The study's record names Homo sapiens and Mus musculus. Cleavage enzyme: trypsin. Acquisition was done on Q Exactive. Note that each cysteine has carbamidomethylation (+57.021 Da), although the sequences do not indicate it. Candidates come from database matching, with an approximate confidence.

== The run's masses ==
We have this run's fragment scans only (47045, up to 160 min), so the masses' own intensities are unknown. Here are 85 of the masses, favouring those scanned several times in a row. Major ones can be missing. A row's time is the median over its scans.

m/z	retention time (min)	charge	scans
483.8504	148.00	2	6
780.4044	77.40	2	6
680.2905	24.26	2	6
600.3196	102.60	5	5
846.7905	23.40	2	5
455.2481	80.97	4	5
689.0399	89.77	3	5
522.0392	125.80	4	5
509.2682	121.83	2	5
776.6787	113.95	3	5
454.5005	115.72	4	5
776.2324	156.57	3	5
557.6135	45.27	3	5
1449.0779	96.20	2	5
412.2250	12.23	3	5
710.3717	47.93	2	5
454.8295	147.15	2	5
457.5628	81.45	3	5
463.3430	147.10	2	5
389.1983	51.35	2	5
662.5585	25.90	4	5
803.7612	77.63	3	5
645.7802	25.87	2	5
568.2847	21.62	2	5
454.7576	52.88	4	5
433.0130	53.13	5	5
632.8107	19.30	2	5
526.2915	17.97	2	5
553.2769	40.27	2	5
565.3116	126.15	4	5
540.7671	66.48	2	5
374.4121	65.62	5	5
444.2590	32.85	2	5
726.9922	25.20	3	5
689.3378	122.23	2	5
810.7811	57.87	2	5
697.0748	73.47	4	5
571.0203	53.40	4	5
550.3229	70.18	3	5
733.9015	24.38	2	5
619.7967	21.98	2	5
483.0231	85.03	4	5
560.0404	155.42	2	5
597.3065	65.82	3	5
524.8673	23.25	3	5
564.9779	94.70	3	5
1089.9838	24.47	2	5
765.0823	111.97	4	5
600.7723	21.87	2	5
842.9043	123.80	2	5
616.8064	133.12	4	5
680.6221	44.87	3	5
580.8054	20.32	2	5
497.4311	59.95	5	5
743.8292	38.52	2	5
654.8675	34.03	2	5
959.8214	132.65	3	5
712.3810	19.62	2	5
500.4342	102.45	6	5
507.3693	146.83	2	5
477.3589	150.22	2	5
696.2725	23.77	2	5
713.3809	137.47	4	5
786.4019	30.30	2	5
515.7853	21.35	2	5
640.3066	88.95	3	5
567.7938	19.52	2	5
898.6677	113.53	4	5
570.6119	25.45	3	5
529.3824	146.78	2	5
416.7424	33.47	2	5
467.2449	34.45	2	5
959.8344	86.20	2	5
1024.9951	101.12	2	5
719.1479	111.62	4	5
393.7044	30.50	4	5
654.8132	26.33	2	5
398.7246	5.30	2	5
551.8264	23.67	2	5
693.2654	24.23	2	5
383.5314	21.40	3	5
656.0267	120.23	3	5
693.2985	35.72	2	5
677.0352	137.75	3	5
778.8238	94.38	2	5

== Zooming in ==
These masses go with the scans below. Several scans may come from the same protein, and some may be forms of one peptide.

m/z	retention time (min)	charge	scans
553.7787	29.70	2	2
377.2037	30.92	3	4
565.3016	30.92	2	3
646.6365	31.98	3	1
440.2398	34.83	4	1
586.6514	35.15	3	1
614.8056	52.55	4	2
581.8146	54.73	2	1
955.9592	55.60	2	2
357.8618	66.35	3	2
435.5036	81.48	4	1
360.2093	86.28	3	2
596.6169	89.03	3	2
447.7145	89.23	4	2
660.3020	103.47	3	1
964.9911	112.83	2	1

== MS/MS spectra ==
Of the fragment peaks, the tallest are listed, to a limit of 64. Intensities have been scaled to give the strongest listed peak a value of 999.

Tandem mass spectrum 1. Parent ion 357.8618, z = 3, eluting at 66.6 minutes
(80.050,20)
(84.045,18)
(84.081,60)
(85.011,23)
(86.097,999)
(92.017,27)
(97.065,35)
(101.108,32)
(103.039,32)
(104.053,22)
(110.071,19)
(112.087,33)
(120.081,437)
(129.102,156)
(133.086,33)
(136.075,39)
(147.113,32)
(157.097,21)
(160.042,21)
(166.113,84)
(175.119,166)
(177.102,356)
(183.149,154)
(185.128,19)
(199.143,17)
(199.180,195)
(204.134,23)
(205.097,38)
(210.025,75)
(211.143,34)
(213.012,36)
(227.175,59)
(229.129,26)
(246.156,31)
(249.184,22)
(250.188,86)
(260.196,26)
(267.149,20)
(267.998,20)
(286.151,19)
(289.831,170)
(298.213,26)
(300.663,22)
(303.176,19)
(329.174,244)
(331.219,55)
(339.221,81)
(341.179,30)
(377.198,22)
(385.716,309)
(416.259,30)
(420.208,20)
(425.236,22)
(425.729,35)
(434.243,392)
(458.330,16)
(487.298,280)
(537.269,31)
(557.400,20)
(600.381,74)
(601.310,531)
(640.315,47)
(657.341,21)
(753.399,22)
Candidate peptides:
1) GFPLGGPDRR | 0.99
From: RNA-binding protein 15 (RBM15, Q96T37) (or a close relative)
Explained peaks:
mz,ion
86.097,Imm-L/I
120.081,Imm-F
434.243,y8++
177.102,a2
385.716,y7++
329.174,y6++
289.831,y8+++
175.119,y1
183.149,int(PL-CO)
166.113,y2++
331.219,y2
640.315,y6-NH3
205.097,b2
425.729,y8-NH3++
211.143,int(PL)
112.087,Imm-R-NH3
537.269,int(PLGGPD)
425.236,y8-H2O++
377.198,y7-NH3++
753.399,y7-NH3
300.663,y5++
657.341,y6

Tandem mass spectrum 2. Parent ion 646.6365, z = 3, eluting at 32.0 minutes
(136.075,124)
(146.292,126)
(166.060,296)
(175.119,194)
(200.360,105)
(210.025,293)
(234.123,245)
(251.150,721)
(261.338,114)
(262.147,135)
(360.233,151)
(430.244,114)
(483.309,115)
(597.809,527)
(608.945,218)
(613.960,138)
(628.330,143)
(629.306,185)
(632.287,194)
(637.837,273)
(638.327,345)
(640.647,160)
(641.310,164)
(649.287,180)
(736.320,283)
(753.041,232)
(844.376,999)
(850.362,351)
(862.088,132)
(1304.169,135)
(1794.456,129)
Candidate peptides:
1) LHSYSSPSTKNSSGGGESR | 0.90
From: RNA-binding protein 15 (RBM15, Q96T37)
Explained peaks:
mz,ion
844.376,y17++
251.150,b2
850.362,y9
736.320,y8
175.119,y1
649.287,y7
262.147,y2
136.075,Imm-Y

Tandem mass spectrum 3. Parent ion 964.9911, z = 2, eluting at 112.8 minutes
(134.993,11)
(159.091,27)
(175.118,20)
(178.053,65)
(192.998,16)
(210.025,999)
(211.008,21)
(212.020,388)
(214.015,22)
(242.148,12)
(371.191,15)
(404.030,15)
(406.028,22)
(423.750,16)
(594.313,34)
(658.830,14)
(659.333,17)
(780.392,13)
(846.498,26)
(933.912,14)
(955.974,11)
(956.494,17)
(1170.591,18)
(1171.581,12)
Candidate peptides:
1) AAVELEEPEDARIMLSR | 0.90
From: Pre-mRNA-processing factor 6 (PRPF6, O94906)
Explained peaks:
mz,ion
594.313,y10++
846.498,y7
175.118,y1
1170.591,y10-NH3
956.494,precursor-NH3++
659.333,y11++ isotope
371.191,b4
658.830,y11++
242.148,b3
955.974,precursor-H2O++

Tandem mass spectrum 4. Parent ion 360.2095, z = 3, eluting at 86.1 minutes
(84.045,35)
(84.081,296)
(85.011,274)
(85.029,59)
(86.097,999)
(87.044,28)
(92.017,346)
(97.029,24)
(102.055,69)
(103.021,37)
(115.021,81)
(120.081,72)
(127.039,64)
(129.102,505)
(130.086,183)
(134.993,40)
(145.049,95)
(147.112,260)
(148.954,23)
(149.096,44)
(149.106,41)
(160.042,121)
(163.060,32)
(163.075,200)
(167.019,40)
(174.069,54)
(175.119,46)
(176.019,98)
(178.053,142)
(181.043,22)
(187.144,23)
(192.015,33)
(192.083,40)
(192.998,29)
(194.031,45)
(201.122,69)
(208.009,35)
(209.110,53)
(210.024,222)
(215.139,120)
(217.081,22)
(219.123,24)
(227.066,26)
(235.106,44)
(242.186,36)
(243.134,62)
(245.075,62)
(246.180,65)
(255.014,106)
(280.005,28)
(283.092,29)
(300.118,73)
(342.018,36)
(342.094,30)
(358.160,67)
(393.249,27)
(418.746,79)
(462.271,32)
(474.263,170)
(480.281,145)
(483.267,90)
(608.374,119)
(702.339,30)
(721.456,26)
Candidate peptides:
1) LEDLKSFVK | 0.99
From: Complement component 1 Q subcomponent-binding protein, mitochondrial (C1QBP, Q07021)
Explained peaks:
mz,ion
86.097,Imm-L/I
129.102,y1-H2O
84.081,Imm-K-NH3
147.112,y1
130.086,y1-NH3
474.263,y8-H2O++
480.281,y4
215.139,a2
608.374,y5
483.267,y8++
418.746,y7++
120.081,Imm-F
102.055,Imm-E
358.160,b3
246.180,y2
243.134,b2
84.045,Imm-E-H2O
462.271,y4-H2O
393.249,y3
721.456,y6

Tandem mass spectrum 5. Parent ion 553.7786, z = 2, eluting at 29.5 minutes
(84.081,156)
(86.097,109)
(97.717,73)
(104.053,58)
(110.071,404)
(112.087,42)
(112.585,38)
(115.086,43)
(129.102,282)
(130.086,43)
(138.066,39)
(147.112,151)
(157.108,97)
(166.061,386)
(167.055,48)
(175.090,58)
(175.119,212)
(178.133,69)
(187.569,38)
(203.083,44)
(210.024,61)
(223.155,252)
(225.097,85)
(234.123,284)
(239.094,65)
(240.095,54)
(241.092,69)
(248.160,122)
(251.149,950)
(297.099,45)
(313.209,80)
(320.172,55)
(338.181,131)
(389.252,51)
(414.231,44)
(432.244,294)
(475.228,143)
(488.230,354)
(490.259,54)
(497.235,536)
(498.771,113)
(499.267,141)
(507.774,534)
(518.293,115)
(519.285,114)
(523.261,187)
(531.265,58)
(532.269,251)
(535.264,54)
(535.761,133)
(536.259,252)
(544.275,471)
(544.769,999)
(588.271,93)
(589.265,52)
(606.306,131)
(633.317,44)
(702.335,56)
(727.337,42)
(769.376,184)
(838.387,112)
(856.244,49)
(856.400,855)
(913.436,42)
Candidate peptides:
1) LHSYSSPSTK | 0.99
From: RNA-binding protein 15 (RBM15, Q96T37)
Explained peaks:
mz,ion
544.769,precursor-H2O++
251.149,b2
856.400,y8
497.235,y9++
110.071,Imm-H
488.230,y9-H2O++
432.244,y4
129.102,y1-H2O
223.155,a2
769.376,y7
84.081,Imm-K-NH3
147.112,y1
338.181,b3
606.306,y6
248.160,y2
838.387,y8-H2O
86.097,Imm-L/I
588.271,b5
225.097,int(HS)
320.172,b3-H2O
414.231,y4-H2O
130.086,y1-NH3

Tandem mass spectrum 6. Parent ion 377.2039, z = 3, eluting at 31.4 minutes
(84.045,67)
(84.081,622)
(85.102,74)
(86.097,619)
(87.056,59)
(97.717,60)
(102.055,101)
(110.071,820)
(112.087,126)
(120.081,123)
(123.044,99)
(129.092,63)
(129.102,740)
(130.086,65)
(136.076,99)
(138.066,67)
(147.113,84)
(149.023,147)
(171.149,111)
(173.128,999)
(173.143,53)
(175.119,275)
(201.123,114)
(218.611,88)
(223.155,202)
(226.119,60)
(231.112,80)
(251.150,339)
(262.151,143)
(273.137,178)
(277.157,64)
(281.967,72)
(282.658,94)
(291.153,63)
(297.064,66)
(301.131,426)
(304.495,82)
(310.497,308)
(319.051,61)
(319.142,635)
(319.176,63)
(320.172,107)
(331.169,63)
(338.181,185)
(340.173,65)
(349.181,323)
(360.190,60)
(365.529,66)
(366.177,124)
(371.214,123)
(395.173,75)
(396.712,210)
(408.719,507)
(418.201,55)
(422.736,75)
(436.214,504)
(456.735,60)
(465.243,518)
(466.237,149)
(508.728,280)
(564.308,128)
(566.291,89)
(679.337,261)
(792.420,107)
Candidate peptides:
1) SLHLDKSSSR | 0.99
From: RNA-binding protein 15 (RBM15, Q96T37)
Explained peaks:
mz,ion
173.128,a2
110.071,Imm-H
84.081,Imm-K-NH3
86.097,Imm-L/I
465.243,y8++
436.214,y4
251.150,int(LH)
349.181,y3
310.497,y8+++
175.119,y1
679.337,y6
396.712,y7++
223.155,int(LH-CO)
338.181,b3
262.151,y2
564.308,y5
112.087,Imm-R-NH3
366.177,int(HLD)
201.123,b2
320.172,b3-H2O
792.420,y7
282.658,y5++
566.291,b5
218.611,y4++
340.173,y6++
331.169,y3-H2O
418.201,y4-H2O

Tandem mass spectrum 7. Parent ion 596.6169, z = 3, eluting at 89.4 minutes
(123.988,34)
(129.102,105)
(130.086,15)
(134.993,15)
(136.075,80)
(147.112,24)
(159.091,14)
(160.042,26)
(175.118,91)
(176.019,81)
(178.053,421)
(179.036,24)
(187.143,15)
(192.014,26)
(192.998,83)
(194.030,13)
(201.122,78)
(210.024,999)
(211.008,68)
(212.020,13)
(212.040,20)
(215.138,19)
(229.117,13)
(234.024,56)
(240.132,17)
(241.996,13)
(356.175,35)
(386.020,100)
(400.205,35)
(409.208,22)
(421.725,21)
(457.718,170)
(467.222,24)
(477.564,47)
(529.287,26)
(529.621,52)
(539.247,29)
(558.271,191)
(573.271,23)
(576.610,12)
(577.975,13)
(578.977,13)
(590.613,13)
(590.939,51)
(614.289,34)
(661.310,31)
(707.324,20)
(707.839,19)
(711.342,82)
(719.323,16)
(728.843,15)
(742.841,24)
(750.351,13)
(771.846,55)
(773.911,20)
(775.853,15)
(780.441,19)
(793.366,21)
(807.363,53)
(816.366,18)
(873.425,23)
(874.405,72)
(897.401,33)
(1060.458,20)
Candidate peptides:
1) DLERERDYPFYER | 0.99
From: RNA-binding protein 15 (RBM15, Q96T37)
Explained peaks:
mz,ion
558.271,y12+++
457.718,b7++
175.118,y1
711.342,y5
136.075,Imm-Y
201.122,a2
874.405,y6
771.846,y11-NH3++
807.363,b12++
590.939,precursor-NH3+++
477.564,y10+++
400.205,b6++
356.175,y5++
614.289,y4
897.401,b7-NH3
661.310,b10++
539.247,b8++
467.222,y3
742.841,b11++
573.271,y8++
707.324,y10-NH3++
1060.458,b8-NH3
229.117,b2
590.613,precursor-H2O+++

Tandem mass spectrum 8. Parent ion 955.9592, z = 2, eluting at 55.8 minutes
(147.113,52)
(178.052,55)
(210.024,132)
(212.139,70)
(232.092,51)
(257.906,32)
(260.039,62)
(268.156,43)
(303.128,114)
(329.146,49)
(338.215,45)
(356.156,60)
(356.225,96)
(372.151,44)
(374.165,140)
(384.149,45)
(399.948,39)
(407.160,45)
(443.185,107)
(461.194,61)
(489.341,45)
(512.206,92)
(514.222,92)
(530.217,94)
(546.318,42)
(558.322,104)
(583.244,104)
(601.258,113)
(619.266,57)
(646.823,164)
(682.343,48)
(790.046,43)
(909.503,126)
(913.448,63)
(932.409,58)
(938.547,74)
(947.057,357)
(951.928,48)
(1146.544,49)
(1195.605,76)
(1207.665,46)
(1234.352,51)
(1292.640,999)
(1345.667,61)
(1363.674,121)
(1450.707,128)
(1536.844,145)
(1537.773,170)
Candidate peptides:
1) SSGAASSAPGGGDGAEYKTLK | 0.99
From: RNA-binding protein 15 (RBM15, Q96T37)
Explained peaks:
mz,ion
1292.640,y13
646.823,y13++
374.165,b5
1450.707,y15
909.503,y8
1363.674,y14
303.128,b4
601.258,b8-H2O
443.185,b6-H2O
530.217,b7-H2O
461.194,b6
1345.667,y14-H2O
356.156,b5-H2O
619.266,b8
147.113,y1
232.092,b3
682.343,y14++
384.149,int(PGGGD)
489.341,y4

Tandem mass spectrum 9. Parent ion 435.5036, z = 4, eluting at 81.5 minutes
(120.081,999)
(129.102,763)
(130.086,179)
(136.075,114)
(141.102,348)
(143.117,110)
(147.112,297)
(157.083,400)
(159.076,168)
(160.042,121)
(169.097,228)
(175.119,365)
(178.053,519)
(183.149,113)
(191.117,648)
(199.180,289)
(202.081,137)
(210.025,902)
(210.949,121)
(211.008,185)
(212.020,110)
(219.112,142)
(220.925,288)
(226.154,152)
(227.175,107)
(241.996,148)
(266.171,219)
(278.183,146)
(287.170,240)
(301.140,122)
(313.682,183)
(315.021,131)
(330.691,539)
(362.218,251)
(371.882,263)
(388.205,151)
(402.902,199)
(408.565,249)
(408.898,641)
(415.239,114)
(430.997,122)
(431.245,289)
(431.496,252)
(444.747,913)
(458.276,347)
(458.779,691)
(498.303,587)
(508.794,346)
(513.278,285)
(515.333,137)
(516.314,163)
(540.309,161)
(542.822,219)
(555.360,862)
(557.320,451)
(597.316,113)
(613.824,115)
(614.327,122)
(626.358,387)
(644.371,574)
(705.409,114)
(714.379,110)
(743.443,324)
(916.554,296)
Candidate peptides:
1) LRLDQPKLDEVTRR | 0.99
From: RNA-binding protein 15 (RBM15, Q96T37) (or a close relative)
Explained peaks:
mz,ion
444.747,y7++
498.303,b4
330.691,y5++
557.320,y9++
626.358,b5
175.119,y1
508.794,y8++
431.245,precursor-NH3++++
513.278,int(RLDQ)
371.882,y9+++
431.496,precursor-NH3++++ isotope
266.171,y4++
313.682,b5++
540.309,b9++
388.205,y6++
430.997,precursor-H2O++++
705.409,b6-H2O
415.239,y3-NH3

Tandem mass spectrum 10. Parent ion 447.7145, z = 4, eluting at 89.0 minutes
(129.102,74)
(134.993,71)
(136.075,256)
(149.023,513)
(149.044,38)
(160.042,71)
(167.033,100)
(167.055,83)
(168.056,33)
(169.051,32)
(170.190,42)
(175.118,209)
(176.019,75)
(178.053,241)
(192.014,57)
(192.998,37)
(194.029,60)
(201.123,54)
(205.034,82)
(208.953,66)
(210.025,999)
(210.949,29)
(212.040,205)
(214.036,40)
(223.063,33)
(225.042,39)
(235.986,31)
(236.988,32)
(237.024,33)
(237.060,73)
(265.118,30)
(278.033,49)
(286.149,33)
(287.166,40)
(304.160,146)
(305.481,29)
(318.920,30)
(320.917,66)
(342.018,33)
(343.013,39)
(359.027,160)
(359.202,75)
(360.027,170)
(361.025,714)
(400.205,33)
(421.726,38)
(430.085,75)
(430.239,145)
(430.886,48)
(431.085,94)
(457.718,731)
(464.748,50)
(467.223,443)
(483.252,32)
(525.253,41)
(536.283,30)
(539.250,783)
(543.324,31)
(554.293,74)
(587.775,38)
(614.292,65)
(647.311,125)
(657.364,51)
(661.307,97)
The same neutral mass as scan 7, at another charge and at about the same time. The peaks in common include scan 7's b6++, b7++, b8++, b10++, y1, y3 and y4.
Candidate peptides:
1) DLERERDYPFYER | 0.99
From: RNA-binding protein 15 (RBM15, Q96T37)
Explained peaks:
mz,ion
539.250,b8++
457.718,b7++
467.223,y3
136.075,Imm-Y
175.118,y1
304.160,y2
661.307,b10++
614.292,y4
201.123,a2
587.775,b9++
286.149,y2-H2O
400.205,b6++
305.481,b7+++

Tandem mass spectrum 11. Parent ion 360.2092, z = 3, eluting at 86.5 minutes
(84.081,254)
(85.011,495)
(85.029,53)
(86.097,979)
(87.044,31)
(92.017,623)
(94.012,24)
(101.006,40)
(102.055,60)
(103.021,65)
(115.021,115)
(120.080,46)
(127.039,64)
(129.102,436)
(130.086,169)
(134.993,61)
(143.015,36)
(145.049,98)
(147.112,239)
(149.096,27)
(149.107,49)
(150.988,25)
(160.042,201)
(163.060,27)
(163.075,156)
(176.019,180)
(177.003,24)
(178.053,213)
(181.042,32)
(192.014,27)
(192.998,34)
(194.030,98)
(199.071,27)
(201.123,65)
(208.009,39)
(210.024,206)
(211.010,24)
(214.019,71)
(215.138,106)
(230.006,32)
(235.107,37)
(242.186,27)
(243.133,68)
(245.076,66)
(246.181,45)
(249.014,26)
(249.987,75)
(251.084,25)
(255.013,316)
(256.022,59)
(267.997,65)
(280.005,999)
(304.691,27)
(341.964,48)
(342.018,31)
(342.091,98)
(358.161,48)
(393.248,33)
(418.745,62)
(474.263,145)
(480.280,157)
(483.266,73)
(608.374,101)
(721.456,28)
Same precursor as scan 4 and at about the same time. Recurring here: scan 4's y1, y2, y3, y4, y5, y6, y7++ and y8++.
Candidate peptides:
1) LEDLKSFVK | 0.99
From: Complement component 1 Q subcomponent-binding protein, mitochondrial (C1QBP, Q07021)
Explained peaks:
mz,ion
86.097,Imm-L/I
129.102,y1-H2O
84.081,Imm-K-NH3
147.112,y1
130.086,y1-NH3
480.280,y4
474.263,y8-H2O++
215.138,a2
608.374,y5
483.266,y8++
243.133,b2
418.745,y7++
102.055,Imm-E
358.161,b3
120.080,Imm-F
246.181,y2
393.248,y3
721.456,y6
304.691,y5++

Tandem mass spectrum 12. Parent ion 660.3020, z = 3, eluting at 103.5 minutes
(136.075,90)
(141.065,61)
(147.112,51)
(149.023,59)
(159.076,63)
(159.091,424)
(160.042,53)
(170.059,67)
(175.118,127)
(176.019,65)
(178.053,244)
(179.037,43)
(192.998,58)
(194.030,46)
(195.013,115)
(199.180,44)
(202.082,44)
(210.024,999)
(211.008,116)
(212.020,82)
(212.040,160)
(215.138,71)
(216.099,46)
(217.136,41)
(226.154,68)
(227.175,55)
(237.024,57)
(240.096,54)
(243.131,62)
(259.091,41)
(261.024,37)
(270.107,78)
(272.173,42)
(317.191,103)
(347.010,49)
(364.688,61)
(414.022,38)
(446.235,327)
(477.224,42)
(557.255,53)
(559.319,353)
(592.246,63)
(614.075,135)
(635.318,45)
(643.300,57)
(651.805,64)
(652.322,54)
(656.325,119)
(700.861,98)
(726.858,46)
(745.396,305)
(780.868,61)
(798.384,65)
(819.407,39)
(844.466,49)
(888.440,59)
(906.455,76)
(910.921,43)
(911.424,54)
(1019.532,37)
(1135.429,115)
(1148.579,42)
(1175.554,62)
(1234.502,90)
Candidate peptides:
1) GTEMCPKSEDVWLEAAR | 0.99
From: Pre-mRNA-processing factor 6 (PRPF6, O94906)
Explained peaks:
mz,ion
159.091,Imm-W
559.319,y5
446.235,y4
745.396,y6
175.118,y1
656.325,int(PKSEDV)
1135.429,b10
317.191,y3
700.861,y12++
1234.502,b11
270.107,b3-H2O
159.076,b2
1175.554,y10
780.868,y13++
141.065,b2-H2O
364.688,y6-NH3++
911.424,y15++ isotope
557.255,int(PKSED)
844.466,y7
910.921,y15++

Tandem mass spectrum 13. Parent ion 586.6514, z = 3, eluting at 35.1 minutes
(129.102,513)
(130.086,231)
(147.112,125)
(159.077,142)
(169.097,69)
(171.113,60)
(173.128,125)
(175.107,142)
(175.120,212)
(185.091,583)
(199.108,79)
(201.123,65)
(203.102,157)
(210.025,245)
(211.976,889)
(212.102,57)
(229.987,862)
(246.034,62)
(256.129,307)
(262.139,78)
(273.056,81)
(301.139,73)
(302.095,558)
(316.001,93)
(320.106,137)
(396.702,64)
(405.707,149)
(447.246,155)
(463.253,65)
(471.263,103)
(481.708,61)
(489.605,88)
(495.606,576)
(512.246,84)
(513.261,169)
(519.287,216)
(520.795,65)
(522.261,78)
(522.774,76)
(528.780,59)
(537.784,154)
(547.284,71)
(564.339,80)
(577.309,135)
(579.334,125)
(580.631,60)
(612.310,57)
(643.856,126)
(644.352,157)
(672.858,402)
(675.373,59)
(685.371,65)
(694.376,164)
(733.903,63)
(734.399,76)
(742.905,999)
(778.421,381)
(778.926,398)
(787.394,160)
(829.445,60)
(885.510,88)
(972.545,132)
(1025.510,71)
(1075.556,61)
Candidate peptides:
1) TTAPTEGKSPLKKEDR | 0.99
From: RNA-binding protein 15 (RBM15, Q96T37)
Explained peaks:
mz,ion
742.905,y13++
185.091,b2-H2O
495.606,y13+++
778.926,y14++ isotope
778.421,y14++
256.129,b3-H2O
519.287,y14+++
175.120,y1
694.376,y12++
203.102,b2
644.352,y11++ isotope
175.107,a2
972.545,y8
643.856,y11++
579.334,y10++
885.510,y7
734.399,y13-NH3++
547.284,y4
685.371,y12-H2O++
733.903,y13-H2O++
675.373,y5

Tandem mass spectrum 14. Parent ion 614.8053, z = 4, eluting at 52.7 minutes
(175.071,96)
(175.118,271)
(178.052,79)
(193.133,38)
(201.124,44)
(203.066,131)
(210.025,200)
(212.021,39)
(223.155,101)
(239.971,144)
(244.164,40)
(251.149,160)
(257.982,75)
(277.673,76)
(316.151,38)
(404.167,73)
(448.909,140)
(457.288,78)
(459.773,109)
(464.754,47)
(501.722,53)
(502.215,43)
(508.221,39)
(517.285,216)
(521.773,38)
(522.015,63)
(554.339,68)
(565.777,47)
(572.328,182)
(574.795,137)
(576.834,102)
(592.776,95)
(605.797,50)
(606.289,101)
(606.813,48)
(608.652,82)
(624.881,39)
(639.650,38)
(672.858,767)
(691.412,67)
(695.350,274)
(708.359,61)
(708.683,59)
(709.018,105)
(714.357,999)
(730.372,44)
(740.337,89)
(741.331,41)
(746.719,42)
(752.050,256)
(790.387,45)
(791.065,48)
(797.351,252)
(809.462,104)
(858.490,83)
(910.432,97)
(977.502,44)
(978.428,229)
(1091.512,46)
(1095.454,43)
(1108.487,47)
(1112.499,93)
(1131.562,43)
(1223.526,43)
Candidate peptides:
1) SDIGPARDANDPVDDRHAPPGKR | 0.99
From: Pre-mRNA-processing factor 6 (PRPF6, O94906)
Explained peaks:
mz,ion
714.357,y20+++
672.858,y12++
695.350,y19+++
175.118,y1
752.050,y21+++
517.285,y9++
448.909,y12+++
574.795,y10++
203.066,b2
459.773,y8++
175.071,a2
1112.499,b11
457.288,y4
277.673,y5++
554.339,y5
790.387,y22+++
730.372,y13++
1131.562,y10-NH3
316.151,b3

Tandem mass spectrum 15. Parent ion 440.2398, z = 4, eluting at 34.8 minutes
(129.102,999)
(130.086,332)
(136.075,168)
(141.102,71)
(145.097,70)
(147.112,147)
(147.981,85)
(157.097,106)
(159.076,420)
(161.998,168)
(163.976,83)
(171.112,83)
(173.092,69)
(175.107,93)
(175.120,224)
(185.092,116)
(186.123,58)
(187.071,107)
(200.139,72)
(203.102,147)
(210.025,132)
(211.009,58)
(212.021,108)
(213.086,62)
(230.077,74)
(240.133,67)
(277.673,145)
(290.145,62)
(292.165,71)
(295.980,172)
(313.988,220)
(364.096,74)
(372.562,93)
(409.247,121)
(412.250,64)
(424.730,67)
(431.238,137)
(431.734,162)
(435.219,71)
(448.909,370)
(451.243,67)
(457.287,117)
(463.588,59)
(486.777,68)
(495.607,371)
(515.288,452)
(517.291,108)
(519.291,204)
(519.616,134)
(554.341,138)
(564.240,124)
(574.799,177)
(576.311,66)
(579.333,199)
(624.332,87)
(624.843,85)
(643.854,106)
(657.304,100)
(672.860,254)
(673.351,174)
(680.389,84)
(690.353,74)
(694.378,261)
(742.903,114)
The same neutral mass as scan 13, in a different charge state and at about the same time. The peaks in common include that scan's b2, y1, y10++, y11++, y12++, y13++, y13+++ and y14+++.
Candidate peptides:
1) TTAPTEGKSPLKKEDR | 0.99
From: RNA-binding protein 15 (RBM15, Q96T37)
Explained peaks:
mz,ion
495.607,y13+++
694.378,y12++
175.120,y1
519.291,y14+++
579.333,y10++
203.102,b2
185.092,b2-H2O
742.903,y13++
643.854,y11++
175.107,a2
486.777,y8++
290.145,y2

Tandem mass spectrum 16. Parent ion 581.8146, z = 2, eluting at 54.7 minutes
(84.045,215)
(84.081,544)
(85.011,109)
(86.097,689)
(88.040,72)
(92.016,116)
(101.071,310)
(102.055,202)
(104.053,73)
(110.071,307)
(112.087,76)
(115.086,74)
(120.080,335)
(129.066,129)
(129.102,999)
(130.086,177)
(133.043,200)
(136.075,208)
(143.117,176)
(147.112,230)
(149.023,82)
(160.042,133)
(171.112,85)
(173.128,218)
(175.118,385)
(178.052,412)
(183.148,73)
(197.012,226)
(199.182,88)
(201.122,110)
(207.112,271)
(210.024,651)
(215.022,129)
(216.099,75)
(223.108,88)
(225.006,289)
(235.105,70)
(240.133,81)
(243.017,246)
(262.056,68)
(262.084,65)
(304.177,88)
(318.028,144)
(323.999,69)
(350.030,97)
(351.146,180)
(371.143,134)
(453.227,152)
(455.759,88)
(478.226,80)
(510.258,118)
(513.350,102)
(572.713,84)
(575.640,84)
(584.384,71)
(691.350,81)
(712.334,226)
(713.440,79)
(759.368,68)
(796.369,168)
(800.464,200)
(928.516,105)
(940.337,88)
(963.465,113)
Candidate peptides:
1) SFQSEAPLKR | 0.99
From: Centriolar coiled-coil protein of 110 kDa (CCP110, O43303)
Explained peaks:
mz,ion
86.097,Imm-L/I
84.081,Imm-K-NH3
175.118,y1
120.080,Imm-F
101.071,Imm-Q
207.112,a2
84.045,Imm-E-H2O
102.055,Imm-E
800.464,y7
928.516,y8
513.350,y4
455.759,y8-H2O++
713.440,y6
112.087,Imm-R-NH3
584.384,y5
235.105,b2

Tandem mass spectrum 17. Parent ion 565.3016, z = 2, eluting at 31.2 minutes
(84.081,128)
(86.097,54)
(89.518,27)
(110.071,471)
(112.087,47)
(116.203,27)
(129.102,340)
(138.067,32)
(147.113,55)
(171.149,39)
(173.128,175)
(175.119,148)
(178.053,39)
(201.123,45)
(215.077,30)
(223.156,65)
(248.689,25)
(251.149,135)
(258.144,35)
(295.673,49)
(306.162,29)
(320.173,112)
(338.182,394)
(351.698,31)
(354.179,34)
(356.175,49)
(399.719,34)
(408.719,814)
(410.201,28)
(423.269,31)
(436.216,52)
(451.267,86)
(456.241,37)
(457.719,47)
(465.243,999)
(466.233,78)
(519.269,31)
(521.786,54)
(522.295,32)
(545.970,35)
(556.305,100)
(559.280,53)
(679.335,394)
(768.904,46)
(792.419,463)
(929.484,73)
The same neutral mass as scan 6, at another charge and at about the same time. Shared peaks include scan 6's b2, b3, y1, y4, y6, y7 and y8++.
Candidate peptides:
1) SLHLDKSSSR | 0.99
From: RNA-binding protein 15 (RBM15, Q96T37)
Explained peaks:
mz,ion
465.243,y8++
110.071,Imm-H
792.419,y7
679.335,y6
338.182,b3
173.128,a2
175.119,y1
251.149,int(LH)
84.081,Imm-K-NH3
320.173,b3-H2O
451.267,b4
929.484,y8
223.156,int(LH-CO)
521.786,y9++
86.097,Imm-L/I
436.216,y4
112.087,Imm-R-NH3
201.123,b2
456.241,y8-H2O++
423.269,a4

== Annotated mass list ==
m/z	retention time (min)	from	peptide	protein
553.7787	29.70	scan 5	LHSYSSPSTK	RBM15
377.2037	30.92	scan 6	SLHLDKSSSR	RBM15
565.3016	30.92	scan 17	SLHLDKSSSR	RBM15
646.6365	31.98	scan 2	LHSYSSPSTKNSSGGGESR	RBM15
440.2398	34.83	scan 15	TTAPTEGKSPLKKEDR	RBM15
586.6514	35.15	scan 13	TTAPTEGKSPLKKEDR	RBM15
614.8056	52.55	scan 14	SDIGPARDANDPVDDRHAPPGKR	PRPF6
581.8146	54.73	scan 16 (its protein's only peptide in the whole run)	SFQSEAPLKR	CCP110 (rests on one peptide)
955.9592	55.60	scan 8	SSGAASSAPGGGDGAEYKTLK	RBM15
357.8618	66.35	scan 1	GFPLGGPDRR	RBM15 (or a close relative)
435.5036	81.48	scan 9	LRLDQPKLDEVTRR	RBM15 (or a close relative)
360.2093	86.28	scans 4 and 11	LEDLKSFVK	C1QBP
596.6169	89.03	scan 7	DLERERDYPFYER	RBM15
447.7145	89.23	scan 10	DLERERDYPFYER	RBM15
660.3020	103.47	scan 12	GTEMCPKSEDVWLEAAR	PRPF6
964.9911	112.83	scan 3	AAVELEEPEDARIMLSR	PRPF6

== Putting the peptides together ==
- Scans 1, 2, 5, 6, 7, 8, 9, 10, 13, 15 and 17: 8 peptides of RNA-binding protein 15 (RBM15, Q96T37). These scans cover residues 97-106, 123-141, 153-173, 326-338, 512-521, 733-748 and 835-848 of its 977 residues. 2 of the peptides could also come from a close relative.
- Scans 3, 12 and 14: 3 peptides of Pre-mRNA-processing factor 6 (PRPF6, O94906). These scans cover residues 32-54, 335-351 and 409-425 of its 941 residues.